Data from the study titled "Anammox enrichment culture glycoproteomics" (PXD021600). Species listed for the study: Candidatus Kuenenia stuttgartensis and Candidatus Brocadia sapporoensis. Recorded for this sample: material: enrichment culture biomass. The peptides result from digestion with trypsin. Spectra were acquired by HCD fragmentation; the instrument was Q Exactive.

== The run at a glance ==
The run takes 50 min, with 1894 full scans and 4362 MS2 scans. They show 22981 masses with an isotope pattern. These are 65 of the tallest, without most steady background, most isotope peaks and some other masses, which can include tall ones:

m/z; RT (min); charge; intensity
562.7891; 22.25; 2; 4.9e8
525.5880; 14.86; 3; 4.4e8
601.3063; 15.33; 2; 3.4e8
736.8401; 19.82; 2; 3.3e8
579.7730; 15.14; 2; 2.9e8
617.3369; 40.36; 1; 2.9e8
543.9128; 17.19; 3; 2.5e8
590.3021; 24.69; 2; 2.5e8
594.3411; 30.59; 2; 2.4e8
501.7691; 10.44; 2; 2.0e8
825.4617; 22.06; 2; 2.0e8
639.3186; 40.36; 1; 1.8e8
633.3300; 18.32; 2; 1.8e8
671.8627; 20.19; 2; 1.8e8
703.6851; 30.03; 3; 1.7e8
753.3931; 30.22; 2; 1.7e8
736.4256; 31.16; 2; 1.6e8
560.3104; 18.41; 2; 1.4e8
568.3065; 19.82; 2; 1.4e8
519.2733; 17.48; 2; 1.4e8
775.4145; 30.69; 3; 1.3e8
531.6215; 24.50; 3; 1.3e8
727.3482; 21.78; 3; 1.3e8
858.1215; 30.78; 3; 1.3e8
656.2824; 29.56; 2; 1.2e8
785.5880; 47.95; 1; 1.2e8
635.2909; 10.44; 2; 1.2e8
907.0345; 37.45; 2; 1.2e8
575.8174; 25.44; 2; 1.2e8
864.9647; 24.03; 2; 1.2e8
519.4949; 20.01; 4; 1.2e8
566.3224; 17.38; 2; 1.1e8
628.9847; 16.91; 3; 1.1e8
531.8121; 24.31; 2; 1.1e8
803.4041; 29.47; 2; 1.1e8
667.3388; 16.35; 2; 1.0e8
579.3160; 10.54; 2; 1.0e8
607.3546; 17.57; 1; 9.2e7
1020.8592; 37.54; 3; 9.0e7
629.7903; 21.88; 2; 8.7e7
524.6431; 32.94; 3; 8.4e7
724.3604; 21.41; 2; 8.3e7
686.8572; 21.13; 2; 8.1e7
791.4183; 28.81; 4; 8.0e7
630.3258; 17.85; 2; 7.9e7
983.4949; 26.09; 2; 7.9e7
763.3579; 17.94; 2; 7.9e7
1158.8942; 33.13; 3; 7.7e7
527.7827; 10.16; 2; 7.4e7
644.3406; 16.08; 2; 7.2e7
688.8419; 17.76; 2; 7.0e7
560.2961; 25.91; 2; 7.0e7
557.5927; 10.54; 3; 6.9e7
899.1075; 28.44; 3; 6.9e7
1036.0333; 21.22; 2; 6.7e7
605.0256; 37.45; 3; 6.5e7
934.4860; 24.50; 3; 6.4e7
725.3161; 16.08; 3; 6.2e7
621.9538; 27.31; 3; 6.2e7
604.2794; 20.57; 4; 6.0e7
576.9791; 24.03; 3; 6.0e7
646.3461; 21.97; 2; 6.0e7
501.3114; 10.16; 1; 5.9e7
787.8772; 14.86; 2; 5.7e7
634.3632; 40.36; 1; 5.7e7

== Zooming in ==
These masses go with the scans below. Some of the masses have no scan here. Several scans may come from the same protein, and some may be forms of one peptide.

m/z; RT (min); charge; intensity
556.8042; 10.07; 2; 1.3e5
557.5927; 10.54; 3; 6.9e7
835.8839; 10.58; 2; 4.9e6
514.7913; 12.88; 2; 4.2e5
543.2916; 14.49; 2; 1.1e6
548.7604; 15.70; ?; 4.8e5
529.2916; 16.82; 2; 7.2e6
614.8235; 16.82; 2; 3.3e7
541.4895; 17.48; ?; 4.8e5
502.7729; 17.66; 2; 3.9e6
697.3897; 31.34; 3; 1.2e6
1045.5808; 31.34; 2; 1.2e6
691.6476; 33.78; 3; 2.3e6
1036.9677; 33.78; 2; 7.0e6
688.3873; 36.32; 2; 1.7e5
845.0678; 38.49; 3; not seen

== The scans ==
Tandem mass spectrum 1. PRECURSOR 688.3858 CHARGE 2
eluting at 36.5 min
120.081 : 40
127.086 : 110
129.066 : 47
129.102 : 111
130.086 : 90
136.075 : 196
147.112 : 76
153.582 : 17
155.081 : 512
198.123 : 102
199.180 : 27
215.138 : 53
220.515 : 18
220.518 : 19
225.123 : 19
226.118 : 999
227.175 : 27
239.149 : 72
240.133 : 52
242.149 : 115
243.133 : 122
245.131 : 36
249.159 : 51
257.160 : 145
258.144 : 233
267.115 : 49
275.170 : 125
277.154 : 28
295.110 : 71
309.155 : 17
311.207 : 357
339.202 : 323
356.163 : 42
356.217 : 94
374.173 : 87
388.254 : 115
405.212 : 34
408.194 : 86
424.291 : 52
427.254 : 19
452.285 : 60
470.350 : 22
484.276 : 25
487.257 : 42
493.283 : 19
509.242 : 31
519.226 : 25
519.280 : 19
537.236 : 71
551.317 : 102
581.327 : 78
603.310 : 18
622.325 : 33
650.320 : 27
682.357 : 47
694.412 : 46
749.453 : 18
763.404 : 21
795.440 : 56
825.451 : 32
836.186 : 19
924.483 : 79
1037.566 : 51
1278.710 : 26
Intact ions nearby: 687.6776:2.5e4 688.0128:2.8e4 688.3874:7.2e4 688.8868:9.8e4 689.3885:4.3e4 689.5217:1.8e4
Peak labels: a2 127.086 | int GA 129.066 | y1-H2O 129.102 | y1-NH3 130.086 | immonium Y 136.075 | y1 147.112 | b2 155.081 | a3 198.123 | int LI-CO 199.180 | int IE-CO 215.138 | int IE-H2O 225.123 | b3 226.118 | int LI 227.175 | int IQ 242.149 | int IE 243.133 | int LM 245.131 | int YI-CO 249.159 | y2-H2O 257.160 | y2-NH3 258.144 | int MY-CO 267.115 | y2 275.170 | int YI 277.154 | int MY 295.110 | a4 311.207 | b4 339.202 | int ELM-H2O 356.163 | int LIE 356.217 | int ELM 374.173 | y3 388.254 | int YIQ 405.212 | int LMY 408.194 | a5 424.291 | int ALIE 427.254 | b5 452.285 | int IELM 487.257 | int ELMY 537.236 | y4 551.317 | b6 581.327 | y5 682.357 | b7 694.412 | y6 795.440 | b8 825.451 | y7 924.483 | y8 1037.566 | y11 1278.710
Proposed sequence: PGALIELMYIQK
ID confidence: very strong
Runners-up: n/a

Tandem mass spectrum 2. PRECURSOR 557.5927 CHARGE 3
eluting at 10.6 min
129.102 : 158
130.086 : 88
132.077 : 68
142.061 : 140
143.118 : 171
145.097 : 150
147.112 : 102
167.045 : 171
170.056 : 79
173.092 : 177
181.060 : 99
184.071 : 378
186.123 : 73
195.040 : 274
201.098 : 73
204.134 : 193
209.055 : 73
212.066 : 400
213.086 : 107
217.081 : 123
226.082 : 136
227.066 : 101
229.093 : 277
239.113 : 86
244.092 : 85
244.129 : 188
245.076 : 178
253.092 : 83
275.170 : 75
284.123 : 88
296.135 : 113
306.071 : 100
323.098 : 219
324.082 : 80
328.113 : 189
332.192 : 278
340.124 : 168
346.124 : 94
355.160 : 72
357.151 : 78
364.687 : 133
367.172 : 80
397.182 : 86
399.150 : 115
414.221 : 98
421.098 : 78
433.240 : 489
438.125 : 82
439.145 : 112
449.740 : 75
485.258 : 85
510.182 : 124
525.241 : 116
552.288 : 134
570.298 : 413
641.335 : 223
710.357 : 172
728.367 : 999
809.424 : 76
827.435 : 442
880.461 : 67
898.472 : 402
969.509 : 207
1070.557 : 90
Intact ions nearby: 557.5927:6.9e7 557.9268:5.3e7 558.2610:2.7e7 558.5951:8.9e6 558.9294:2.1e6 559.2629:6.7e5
Peak labels: y1-H2O 129.102 | y1-NH3 130.086 | int TA-CO 145.097 | y1 147.112 | int TA 173.092 | y2-H2O 186.123 | a2 201.098 | y2 204.134 | b2-NH3 212.066 | int DE-CO 217.081 | int DE-H2O 227.066 | b2 229.093 | int HT 239.113 | int QD 244.092 | int TAA 244.129 | int DE 245.076 | y3 275.170 | int SAH 296.135 | int DET-H2O 328.113 | y4 332.192 | b3-NH3 340.124 | int DET 346.124 | b3 357.151 | y8^2 364.687 | int AHTG 367.172 | int SAHT 397.182 | y9^2 414.221 | y5 433.240 | y10^2 449.740 | y11^2 485.258 | y6-H2O 552.288 | y6 570.298 | y7 641.335 | y8-H2O 710.357 | y8 728.367 | y9-H2O 809.424 | y9 827.435 | y10-H2O 880.461 | y10 898.472 | y11 969.509 | y12 1070.557
Proposed sequence: NNQDETAAVSAHTGAGK
ID confidence: very strong
Runners-up: n/a

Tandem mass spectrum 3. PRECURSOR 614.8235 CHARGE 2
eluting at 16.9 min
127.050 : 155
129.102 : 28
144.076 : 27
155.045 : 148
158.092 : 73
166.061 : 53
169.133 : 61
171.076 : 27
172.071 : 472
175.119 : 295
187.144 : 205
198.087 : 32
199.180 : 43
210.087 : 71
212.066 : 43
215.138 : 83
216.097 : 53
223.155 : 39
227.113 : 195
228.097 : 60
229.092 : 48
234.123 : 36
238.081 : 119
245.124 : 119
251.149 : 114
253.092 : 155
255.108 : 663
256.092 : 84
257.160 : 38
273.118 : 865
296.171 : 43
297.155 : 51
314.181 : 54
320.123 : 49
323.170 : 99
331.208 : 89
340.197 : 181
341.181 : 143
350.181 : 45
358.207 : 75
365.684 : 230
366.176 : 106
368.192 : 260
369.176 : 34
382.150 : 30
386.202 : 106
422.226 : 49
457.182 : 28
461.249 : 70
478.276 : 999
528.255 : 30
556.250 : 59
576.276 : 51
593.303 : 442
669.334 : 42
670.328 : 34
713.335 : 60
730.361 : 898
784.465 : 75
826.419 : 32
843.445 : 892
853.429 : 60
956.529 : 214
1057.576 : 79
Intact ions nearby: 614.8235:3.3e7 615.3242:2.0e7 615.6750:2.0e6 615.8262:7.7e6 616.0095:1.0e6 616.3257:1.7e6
Peak labels: a2 144.076 | b2-NH3 155.045 | y1-NH3 158.092 | b2 172.071 | y1 175.119 | int TI-CO 187.144 | int NT-H2O 198.087 | int TI 215.138 | int NT 216.097 | int IH-CO 223.155 | a3 245.124 | int IH 251.149 | int HD 253.092 | b3-H2O 255.108 | b3-NH3 256.092 | y2-NH3 257.160 | b3 273.118 | y5^2 297.155 | y3-NH3 314.181 | int DFG 320.123 | y3 331.208 | a4 358.207 | y6^2 365.684 | int IHD 366.176 | b4-H2O 368.192 | b4-NH3 369.176 | b4 386.202 | y7^2 422.226 | int HDFG 457.182 | y4-NH3 461.249 | y4 478.276 | y5-NH3 576.276 | y5 593.303 | y6-NH3 713.335 | y6 730.361 | y7-NH3 826.419 | y7 843.445 | y8 956.529 | y9 1057.576
Proposed sequence: GNTIIHDFGVR
ID confidence: very strong
Runners-up: n/a

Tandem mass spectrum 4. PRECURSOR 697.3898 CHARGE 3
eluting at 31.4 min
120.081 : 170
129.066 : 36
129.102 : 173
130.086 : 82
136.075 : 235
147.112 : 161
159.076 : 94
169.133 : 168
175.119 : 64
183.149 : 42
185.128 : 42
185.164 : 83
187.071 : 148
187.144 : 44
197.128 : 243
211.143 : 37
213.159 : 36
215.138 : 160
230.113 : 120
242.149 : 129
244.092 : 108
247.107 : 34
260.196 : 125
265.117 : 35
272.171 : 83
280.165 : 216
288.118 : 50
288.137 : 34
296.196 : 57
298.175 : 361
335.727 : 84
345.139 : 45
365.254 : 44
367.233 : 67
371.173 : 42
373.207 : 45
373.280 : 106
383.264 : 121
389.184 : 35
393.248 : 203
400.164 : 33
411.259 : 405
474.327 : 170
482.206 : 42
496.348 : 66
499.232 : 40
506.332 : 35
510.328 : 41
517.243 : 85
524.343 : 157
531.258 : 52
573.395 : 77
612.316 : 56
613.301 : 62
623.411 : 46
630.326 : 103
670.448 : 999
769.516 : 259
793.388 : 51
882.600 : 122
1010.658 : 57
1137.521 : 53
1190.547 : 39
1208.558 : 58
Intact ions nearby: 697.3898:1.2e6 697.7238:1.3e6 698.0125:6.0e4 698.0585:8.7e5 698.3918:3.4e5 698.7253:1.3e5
Peak labels: int GA 129.066 | a2 129.102 | y1-NH3 130.086 | immonium Y 136.075 | y1 147.112 | int TG 159.076 | int VP-CO 169.133 | int AL 185.128 | int LV-CO 185.164 | int GE 187.071 | y3^2 187.144 | int VP 197.128 | int LV 213.159 | int TL 215.138 | int TQ 230.113 | int QI 242.149 | int GEG 244.092 | int YT-H2O 247.107 | y2 260.196 | int YT 265.117 | int PVT-H2O 280.165 | int TGE 288.118 | b3 288.137 | int VPV 296.196 | int PVT 298.175 | y6^2 335.727 | int TGEG 345.139 | b4-H2O 371.173 | y3 373.280 | b4 389.184 | int PVTL 411.259 | y4 474.327 | b5-H2O 499.232 | b5 517.243 | int PVTLI 524.343 | y5 573.395 | b6-H2O 612.316 | b6-NH3 613.301 | b6 630.326 | y6 670.448 | y7 769.516 | b7 793.388 | y8 882.600 | y10 1010.658 | b11 1137.521 | b12-H2O 1190.547 | b12 1208.558
Proposed sequence: VGMTQIYTGEGALVPVTLIK
ID confidence: very strong
Runners-up: n/a

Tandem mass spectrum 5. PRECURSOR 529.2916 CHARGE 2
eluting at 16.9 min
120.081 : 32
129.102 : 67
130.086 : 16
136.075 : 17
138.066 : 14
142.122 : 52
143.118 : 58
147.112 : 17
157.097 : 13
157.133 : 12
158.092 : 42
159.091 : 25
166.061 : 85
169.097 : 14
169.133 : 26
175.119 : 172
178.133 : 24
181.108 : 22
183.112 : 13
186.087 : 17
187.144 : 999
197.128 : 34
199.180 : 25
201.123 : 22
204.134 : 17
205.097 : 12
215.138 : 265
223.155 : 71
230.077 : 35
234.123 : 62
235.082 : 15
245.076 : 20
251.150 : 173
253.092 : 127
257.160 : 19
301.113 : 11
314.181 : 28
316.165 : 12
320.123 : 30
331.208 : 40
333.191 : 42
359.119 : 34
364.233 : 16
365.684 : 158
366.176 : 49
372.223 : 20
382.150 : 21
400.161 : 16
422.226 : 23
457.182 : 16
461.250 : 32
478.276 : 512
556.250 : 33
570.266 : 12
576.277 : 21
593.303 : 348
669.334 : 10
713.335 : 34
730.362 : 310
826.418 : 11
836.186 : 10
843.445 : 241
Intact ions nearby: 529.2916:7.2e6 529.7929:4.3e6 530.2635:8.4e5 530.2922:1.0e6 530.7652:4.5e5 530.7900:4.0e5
Compared with scan 3, the neutral mass is about 171.06 Da lighter. The two peak together, so the shorter may have broken off the longer in the ion source. The peaks in common include scan 3's y1, y3, y4, y5, y6, y6^2, y7 and y7^2. Moved by the same mass: that scan's b4 to 215.138 (b2 here).
Peak labels: immonium F 120.081 | int GV-CO 129.102 | int GV 157.097 | y1-NH3 158.092 | y1 175.119 | a2 187.144 | b2-H2O 197.128 | int FG 205.097 | b2 215.138 | int IH-CO 223.155 | int IH 251.150 | int HD 253.092 | y2-NH3 257.160 | y3-NH3 314.181 | int DFG 320.123 | y3 331.208 | int IIH 364.233 | y6^2 365.684 | int IHD 366.176 | int HDF 400.161 | y7^2 422.226 | int HDFG 457.182 | y4-NH3 461.250 | y4 478.276 | y5-NH3 576.277 | y5 593.303 | y6-NH3 713.335 | y6 730.362 | y7-NH3 826.418 | y7 843.445
Proposed sequence: TIIHDFGVR
ID confidence: very strong
Runners-up: n/a

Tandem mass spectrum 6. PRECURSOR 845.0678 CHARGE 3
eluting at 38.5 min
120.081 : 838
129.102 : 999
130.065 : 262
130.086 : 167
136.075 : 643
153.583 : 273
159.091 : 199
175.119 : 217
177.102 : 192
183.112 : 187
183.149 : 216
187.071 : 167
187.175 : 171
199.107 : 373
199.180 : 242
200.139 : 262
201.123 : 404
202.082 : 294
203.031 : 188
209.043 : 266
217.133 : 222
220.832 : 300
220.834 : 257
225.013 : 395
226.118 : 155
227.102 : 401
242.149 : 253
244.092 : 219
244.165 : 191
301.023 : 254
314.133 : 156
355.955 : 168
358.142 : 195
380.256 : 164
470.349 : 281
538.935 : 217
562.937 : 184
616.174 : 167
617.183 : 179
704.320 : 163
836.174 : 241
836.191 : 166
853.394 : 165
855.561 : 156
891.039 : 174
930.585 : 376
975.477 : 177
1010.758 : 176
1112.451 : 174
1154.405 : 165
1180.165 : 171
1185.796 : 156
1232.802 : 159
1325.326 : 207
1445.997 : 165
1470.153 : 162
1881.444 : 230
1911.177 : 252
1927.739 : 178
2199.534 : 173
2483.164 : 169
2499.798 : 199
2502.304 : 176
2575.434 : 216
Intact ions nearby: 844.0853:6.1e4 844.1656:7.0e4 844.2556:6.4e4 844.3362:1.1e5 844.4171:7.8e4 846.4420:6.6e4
Peak labels: nothing assigned
Proposed sequence: unassigned

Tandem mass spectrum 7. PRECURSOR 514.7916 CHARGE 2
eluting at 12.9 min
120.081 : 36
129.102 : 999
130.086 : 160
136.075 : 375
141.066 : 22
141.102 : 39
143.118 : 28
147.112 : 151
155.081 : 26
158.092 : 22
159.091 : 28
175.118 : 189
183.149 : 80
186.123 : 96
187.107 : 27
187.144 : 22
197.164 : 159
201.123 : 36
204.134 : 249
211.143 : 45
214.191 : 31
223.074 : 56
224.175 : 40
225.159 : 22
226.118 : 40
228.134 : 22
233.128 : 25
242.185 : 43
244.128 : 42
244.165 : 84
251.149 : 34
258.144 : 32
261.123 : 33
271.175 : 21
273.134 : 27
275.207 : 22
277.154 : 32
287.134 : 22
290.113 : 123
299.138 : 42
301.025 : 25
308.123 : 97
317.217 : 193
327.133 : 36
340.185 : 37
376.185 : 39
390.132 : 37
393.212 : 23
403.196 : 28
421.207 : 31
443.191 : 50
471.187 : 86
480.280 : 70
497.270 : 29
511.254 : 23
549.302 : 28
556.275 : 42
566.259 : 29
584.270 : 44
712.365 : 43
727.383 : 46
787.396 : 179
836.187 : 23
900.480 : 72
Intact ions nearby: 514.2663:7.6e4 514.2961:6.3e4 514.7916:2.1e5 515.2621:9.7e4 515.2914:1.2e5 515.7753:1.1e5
Peak labels: y1-H2O 129.102 | y1-NH3 130.086 | immonium Y 136.075 | y1 147.112 | y2-H2O 186.123 | y2-NH3 187.107 | y2 204.134 | a2 214.191 | b2-H2O 224.175 | b2-NH3 225.159 | b2 242.185 | int IGS 258.144 | int GSY-H2O 290.113 | int GSY 308.123 | y3 317.217 | int IGSY 421.207 | int GSYY 471.187 | y4 480.280 | b5 549.302 | b6 712.365 | y7 787.396 | y8 900.480
Proposed sequence: KIGSYYLGK
ID confidence: very strong
Runners-up: n/a

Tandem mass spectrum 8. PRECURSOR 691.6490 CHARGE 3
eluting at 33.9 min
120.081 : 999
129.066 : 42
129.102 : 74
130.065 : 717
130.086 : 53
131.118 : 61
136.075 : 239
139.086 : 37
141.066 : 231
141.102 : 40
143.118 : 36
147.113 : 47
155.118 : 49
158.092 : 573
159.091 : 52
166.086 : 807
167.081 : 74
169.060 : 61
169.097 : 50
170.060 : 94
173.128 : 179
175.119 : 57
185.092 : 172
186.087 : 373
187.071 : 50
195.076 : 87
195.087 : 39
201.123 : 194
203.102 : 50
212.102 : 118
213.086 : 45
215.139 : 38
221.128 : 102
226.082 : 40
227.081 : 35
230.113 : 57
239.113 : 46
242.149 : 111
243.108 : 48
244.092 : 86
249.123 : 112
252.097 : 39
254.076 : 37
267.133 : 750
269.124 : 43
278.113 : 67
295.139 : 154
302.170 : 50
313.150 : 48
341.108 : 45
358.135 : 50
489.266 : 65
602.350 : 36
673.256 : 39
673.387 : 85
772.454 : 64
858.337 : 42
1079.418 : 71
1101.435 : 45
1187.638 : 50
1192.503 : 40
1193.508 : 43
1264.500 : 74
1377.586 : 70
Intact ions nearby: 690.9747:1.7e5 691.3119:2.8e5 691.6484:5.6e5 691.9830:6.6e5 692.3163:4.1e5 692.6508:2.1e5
Peak labels: immonium F 120.081 | int AG 129.066 | immonium Y 136.075 | a2 158.092 | immonium W 159.091 | y1 166.086 | b2-NH3 169.060 | int TV-CO 173.128 | int TT-H2O 185.092 | b2 186.087 | int TV 201.123 | int TT 203.102 | int QT-H2O 212.102 | b3-NH3 226.082 | int QT 230.113 | int TH 239.113 | int LQ 242.149 | b3 243.108 | int AGD 244.092 | y2-H2O 249.123 | y2 267.133 | int TTV 302.170 | b4-NH3 341.108 | b4 358.135 | b8 858.337 | b10 1101.435 | b11 1264.500 | b12 1377.586
Proposed sequence: NAGDFDTHWGYLQTTVTF
ID confidence: very strong
Runners-up: n/a

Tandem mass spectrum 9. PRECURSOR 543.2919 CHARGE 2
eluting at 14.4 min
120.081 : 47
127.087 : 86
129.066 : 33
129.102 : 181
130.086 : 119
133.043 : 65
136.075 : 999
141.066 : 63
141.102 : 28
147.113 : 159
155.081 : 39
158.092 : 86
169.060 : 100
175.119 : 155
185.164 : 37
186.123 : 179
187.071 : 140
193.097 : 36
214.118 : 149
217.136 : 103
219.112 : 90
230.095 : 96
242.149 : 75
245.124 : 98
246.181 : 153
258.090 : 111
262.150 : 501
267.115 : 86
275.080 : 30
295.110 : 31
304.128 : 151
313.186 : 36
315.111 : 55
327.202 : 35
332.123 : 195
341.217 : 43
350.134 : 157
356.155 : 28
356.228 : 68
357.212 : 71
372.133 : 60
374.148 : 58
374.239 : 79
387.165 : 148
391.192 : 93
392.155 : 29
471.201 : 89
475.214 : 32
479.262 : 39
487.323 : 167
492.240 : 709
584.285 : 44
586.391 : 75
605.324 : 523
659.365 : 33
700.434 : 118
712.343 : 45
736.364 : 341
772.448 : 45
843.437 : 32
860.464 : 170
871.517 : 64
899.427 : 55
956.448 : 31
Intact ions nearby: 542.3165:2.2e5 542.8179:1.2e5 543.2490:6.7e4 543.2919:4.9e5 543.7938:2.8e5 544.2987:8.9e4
Peak labels: b2 129.066 | y1-H2O 129.102 | y1-NH3 130.086 | immonium C(cam) 133.043 | y1 147.113 | y2 246.181 | y3-H2O 356.228 | y3-NH3 357.212 | y3 374.239 | y8^2 479.262 | y4 487.323 | y5 586.391 | y6 700.434 | b7 712.343 | y7-NH3 843.437 | y7 860.464
Proposed sequence: AGPC(cam)NVLQVK
ID confidence: very strong
Runners-up: n/a
Likely also present: EGYMITESR (2+), giving y1 175.119 | b2 187.071 | y2 262.150 | b3 350.134 | y3 391.192 | y4 492.240 | y5 605.324 | y6 736.364 | y7 899.427 | y8 956.448

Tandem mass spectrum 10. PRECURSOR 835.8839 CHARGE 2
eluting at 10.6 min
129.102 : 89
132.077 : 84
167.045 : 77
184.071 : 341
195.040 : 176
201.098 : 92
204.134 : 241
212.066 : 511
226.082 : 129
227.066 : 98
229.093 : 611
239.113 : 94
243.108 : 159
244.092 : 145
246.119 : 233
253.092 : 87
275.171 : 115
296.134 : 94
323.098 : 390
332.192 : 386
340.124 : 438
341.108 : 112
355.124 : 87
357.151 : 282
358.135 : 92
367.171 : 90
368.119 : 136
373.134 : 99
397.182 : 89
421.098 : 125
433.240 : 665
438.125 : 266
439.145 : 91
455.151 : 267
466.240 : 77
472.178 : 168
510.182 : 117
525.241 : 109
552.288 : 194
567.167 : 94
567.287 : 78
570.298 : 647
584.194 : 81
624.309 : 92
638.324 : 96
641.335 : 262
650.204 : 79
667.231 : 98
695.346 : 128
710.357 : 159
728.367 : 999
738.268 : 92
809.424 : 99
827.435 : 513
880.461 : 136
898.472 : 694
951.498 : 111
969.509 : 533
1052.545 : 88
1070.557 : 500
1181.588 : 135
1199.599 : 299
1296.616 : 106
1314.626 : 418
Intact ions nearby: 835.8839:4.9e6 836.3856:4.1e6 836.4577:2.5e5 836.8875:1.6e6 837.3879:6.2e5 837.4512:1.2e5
The same neutral mass as scan 2, at another charge and at about the same time. Recurring here: that scan's y5, y6, y7, y8, y9, y10, y11 and y12.
Peak labels: y1-H2O 129.102 | a2 201.098 | y2 204.134 | b2-NH3 212.066 | b2 229.093 | int HT 239.113 | int NQ 243.108 | int QD 244.092 | y3 275.171 | int SAH 296.134 | y4 332.192 | b3-NH3 340.124 | int QDE-H2O 355.124 | b3 357.151 | int NQD 358.135 | int AHTG 367.171 | int QDE 373.134 | int SAHT 397.182 | y5 433.240 | b4-NH3 455.151 | b4 472.178 | y6-H2O 552.288 | y6 570.298 | b5-NH3 584.194 | y7-NH3 624.309 | y7 641.335 | y8-H2O 710.357 | y8 728.367 | y9-H2O 809.424 | y9 827.435 | y10-H2O 880.461 | y10 898.472 | y11-H2O 951.498 | y11 969.509 | y12-H2O 1052.545 | y12 1070.557 | y13-H2O 1181.588 | y13 1199.599 | y14-H2O 1296.616 | y14 1314.626
Proposed sequence: NNQDETAAVSAHTGAGK
ID confidence: strong
Runners-up: n/a

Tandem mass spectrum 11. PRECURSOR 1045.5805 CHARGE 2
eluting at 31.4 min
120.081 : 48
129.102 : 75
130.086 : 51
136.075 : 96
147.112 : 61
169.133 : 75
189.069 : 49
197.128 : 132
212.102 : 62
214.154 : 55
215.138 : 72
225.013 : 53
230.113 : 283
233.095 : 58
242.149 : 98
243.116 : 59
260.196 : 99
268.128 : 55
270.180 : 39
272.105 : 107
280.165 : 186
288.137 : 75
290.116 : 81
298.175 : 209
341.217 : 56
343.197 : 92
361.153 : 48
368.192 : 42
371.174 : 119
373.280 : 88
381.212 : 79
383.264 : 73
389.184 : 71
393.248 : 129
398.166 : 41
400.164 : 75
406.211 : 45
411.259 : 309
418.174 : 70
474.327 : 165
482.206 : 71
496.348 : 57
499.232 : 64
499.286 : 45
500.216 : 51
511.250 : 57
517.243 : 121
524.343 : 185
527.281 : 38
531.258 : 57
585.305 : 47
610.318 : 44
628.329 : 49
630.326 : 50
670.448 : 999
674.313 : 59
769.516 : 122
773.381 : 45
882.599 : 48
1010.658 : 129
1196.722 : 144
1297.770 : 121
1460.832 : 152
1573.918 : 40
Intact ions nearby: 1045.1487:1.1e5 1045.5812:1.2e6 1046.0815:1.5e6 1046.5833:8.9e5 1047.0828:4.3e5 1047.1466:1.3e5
The same neutral mass as scan 4, in a different charge state and at about the same time. Recurring here: scan 4's y1, y2, y3, y4, y6, y7, y8 and y10.
Peak labels: a2 129.102 | y1-NH3 130.086 | immonium Y 136.075 | y1 147.112 | int VP-CO 169.133 | int GM 189.069 | int VP 197.128 | int TQ-H2O 212.102 | int QI-CO 214.154 | int TL 215.138 | int TQ 230.113 | int MT 233.095 | int QI 242.149 | y2 260.196 | int GMT-H2O 272.105 | int PVT-H2O 280.165 | b3 288.137 | int GMT 290.116 | int PVT 298.175 | int GALV 341.217 | int TQI 343.197 | int MTQ 361.153 | b4-H2O 371.174 | y3 373.280 | b4 389.184 | int PVTL 411.259 | int GMTQ 418.174 | y4 474.327 | b5-H2O 499.232 | b5-NH3 500.216 | b5 517.243 | int PVTLI 524.343 | b6 630.326 | y6 670.448 | y7 769.516 | y8 882.599 | y10 1010.658 | y12 1196.722 | y13 1297.770 | y14 1460.832 | y15 1573.918
Proposed sequence: VGMTQIYTGEGALVPVTLIK
ID confidence: very strong
Runners-up: n/a

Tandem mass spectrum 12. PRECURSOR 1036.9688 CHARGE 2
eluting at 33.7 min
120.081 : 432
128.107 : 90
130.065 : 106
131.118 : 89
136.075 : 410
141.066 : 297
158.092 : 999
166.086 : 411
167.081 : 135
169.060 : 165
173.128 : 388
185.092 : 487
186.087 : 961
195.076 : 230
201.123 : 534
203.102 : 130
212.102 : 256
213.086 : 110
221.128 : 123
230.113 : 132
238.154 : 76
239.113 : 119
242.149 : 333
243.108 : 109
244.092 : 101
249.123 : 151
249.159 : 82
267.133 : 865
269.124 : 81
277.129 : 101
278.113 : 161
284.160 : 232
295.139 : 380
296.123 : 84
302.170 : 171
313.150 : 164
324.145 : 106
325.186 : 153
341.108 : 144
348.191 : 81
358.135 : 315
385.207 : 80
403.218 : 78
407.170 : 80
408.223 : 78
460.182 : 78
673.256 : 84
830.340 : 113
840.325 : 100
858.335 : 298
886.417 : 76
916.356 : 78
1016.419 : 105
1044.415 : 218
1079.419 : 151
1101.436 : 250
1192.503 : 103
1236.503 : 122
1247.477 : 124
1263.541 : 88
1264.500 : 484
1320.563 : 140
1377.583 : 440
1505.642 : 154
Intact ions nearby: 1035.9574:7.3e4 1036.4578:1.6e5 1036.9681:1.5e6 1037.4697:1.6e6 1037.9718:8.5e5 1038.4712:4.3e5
The same neutral mass as scan 8, at another charge and at about the same time. Recurring here: that scan's b3, b4, b8, b10, b11, b12, y1 and y2.
Peak labels: immonium F 120.081 | immonium Y 136.075 | a2 158.092 | y1 166.086 | b2-NH3 169.060 | int TV-CO 173.128 | int TT-H2O 185.092 | b2 186.087 | int TV 201.123 | int TT 203.102 | int QT-H2O 212.102 | int QT 230.113 | int TH 239.113 | int LQ 242.149 | b3 243.108 | int AGD 244.092 | y2-H2O 249.123 | y2 267.133 | int TTV-H2O 284.160 | int TTV 302.170 | int HW 324.145 | b4-NH3 341.108 | y3-H2O 348.191 | b4 358.135 | int TTVT 403.218 | int WGY 407.170 | a8 830.340 | b8-H2O 840.325 | b8 858.335 | a9 1016.419 | b9 1044.415 | b10 1101.436 | a11 1236.503 | b11-NH3 1247.477 | b11 1264.500 | b12 1377.583 | b13 1505.642
Proposed sequence: NAGDFDTHWGYLQTTVTF
ID confidence: very strong
Runners-up: n/a

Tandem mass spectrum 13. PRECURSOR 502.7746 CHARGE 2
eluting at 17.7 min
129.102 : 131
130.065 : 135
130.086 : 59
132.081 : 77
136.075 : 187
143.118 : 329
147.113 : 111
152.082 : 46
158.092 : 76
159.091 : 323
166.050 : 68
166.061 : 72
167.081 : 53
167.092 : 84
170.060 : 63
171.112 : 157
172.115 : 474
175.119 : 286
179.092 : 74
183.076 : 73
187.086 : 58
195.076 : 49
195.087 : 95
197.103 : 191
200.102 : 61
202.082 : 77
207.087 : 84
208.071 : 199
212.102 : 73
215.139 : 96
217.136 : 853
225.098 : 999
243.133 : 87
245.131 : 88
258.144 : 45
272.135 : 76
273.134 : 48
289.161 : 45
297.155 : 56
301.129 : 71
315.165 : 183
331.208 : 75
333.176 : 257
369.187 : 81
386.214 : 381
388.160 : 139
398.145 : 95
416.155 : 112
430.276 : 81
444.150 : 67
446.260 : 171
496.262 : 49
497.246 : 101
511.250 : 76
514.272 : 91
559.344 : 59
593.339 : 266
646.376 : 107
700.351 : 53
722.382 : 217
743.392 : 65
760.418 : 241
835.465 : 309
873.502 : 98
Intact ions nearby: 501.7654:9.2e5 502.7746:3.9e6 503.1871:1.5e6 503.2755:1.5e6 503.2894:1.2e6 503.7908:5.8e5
Peak labels: y1-H2O 129.102 | y1-NH3 130.086 | y1 147.113 | a2 217.136 | b2 245.131 | y2-H2O 258.144 | y3-H2O 315.165 | y3 333.176 | y4 446.260 | y5 559.344 | y6 646.376 | y7-NH3 743.392 | y7 760.418 | y8 873.502
Proposed sequence: MLNSLLGEK
ID confidence: very strong
Runners-up: n/a

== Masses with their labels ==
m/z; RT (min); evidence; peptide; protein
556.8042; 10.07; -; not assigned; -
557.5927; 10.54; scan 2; NNQDETAAVSAHTGAGK; Putative outer membrane protein (OMP) (Q1PZX1)
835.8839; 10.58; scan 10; NNQDETAAVSAHTGAGK; Putative outer membrane protein (OMP) (Q1PZX1)
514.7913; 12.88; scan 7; KIGSYYLGK; RNA polymerase alpha subunit C-terminal domain-containing protein (Q1Q053)
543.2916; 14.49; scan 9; AGPC(cam)NVLQVK; rplC
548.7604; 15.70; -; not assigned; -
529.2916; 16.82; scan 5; TIIHDFGVR; Putative outer membrane protein (OMP) (Q1PZX1)
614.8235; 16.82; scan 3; GNTIIHDFGVR; Putative outer membrane protein (OMP) (Q1PZX1)
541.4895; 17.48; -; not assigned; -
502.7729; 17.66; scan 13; MLNSLLGEK; rplC
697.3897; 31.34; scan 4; VGMTQIYTGEGALVPVTLIK; rplC
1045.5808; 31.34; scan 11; VGMTQIYTGEGALVPVTLIK; rplC
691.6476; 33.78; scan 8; NAGDFDTHWGYLQTTVTF; Putative outer membrane protein (OMP) (Q1PZX1)
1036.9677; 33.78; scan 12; NAGDFDTHWGYLQTTVTF; Putative outer membrane protein (OMP) (Q1PZX1)
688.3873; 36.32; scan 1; PGALIELMYIQK; Putative outer membrane protein (OMP) (Q1PZX1)
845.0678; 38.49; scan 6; not assigned; -

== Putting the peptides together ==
- Scans 1, 2, 3, 5, 8, 10 and 12: 5 peptides of Putative outer membrane protein (OMP) (KSMBR1_1628, Q1PZX1, Kuenenia stuttgartiensis). These scans cover residues 315-354 and 539-556 of its 556 residues.
- Scans 4, 9, 11 and 13: 3 peptides of Large ribosomal subunit protein uL3 (rplC, A0A2C9CKH7, Kuenenia stuttgartiensis). These scans cover residues 1-39 of its 207 residues.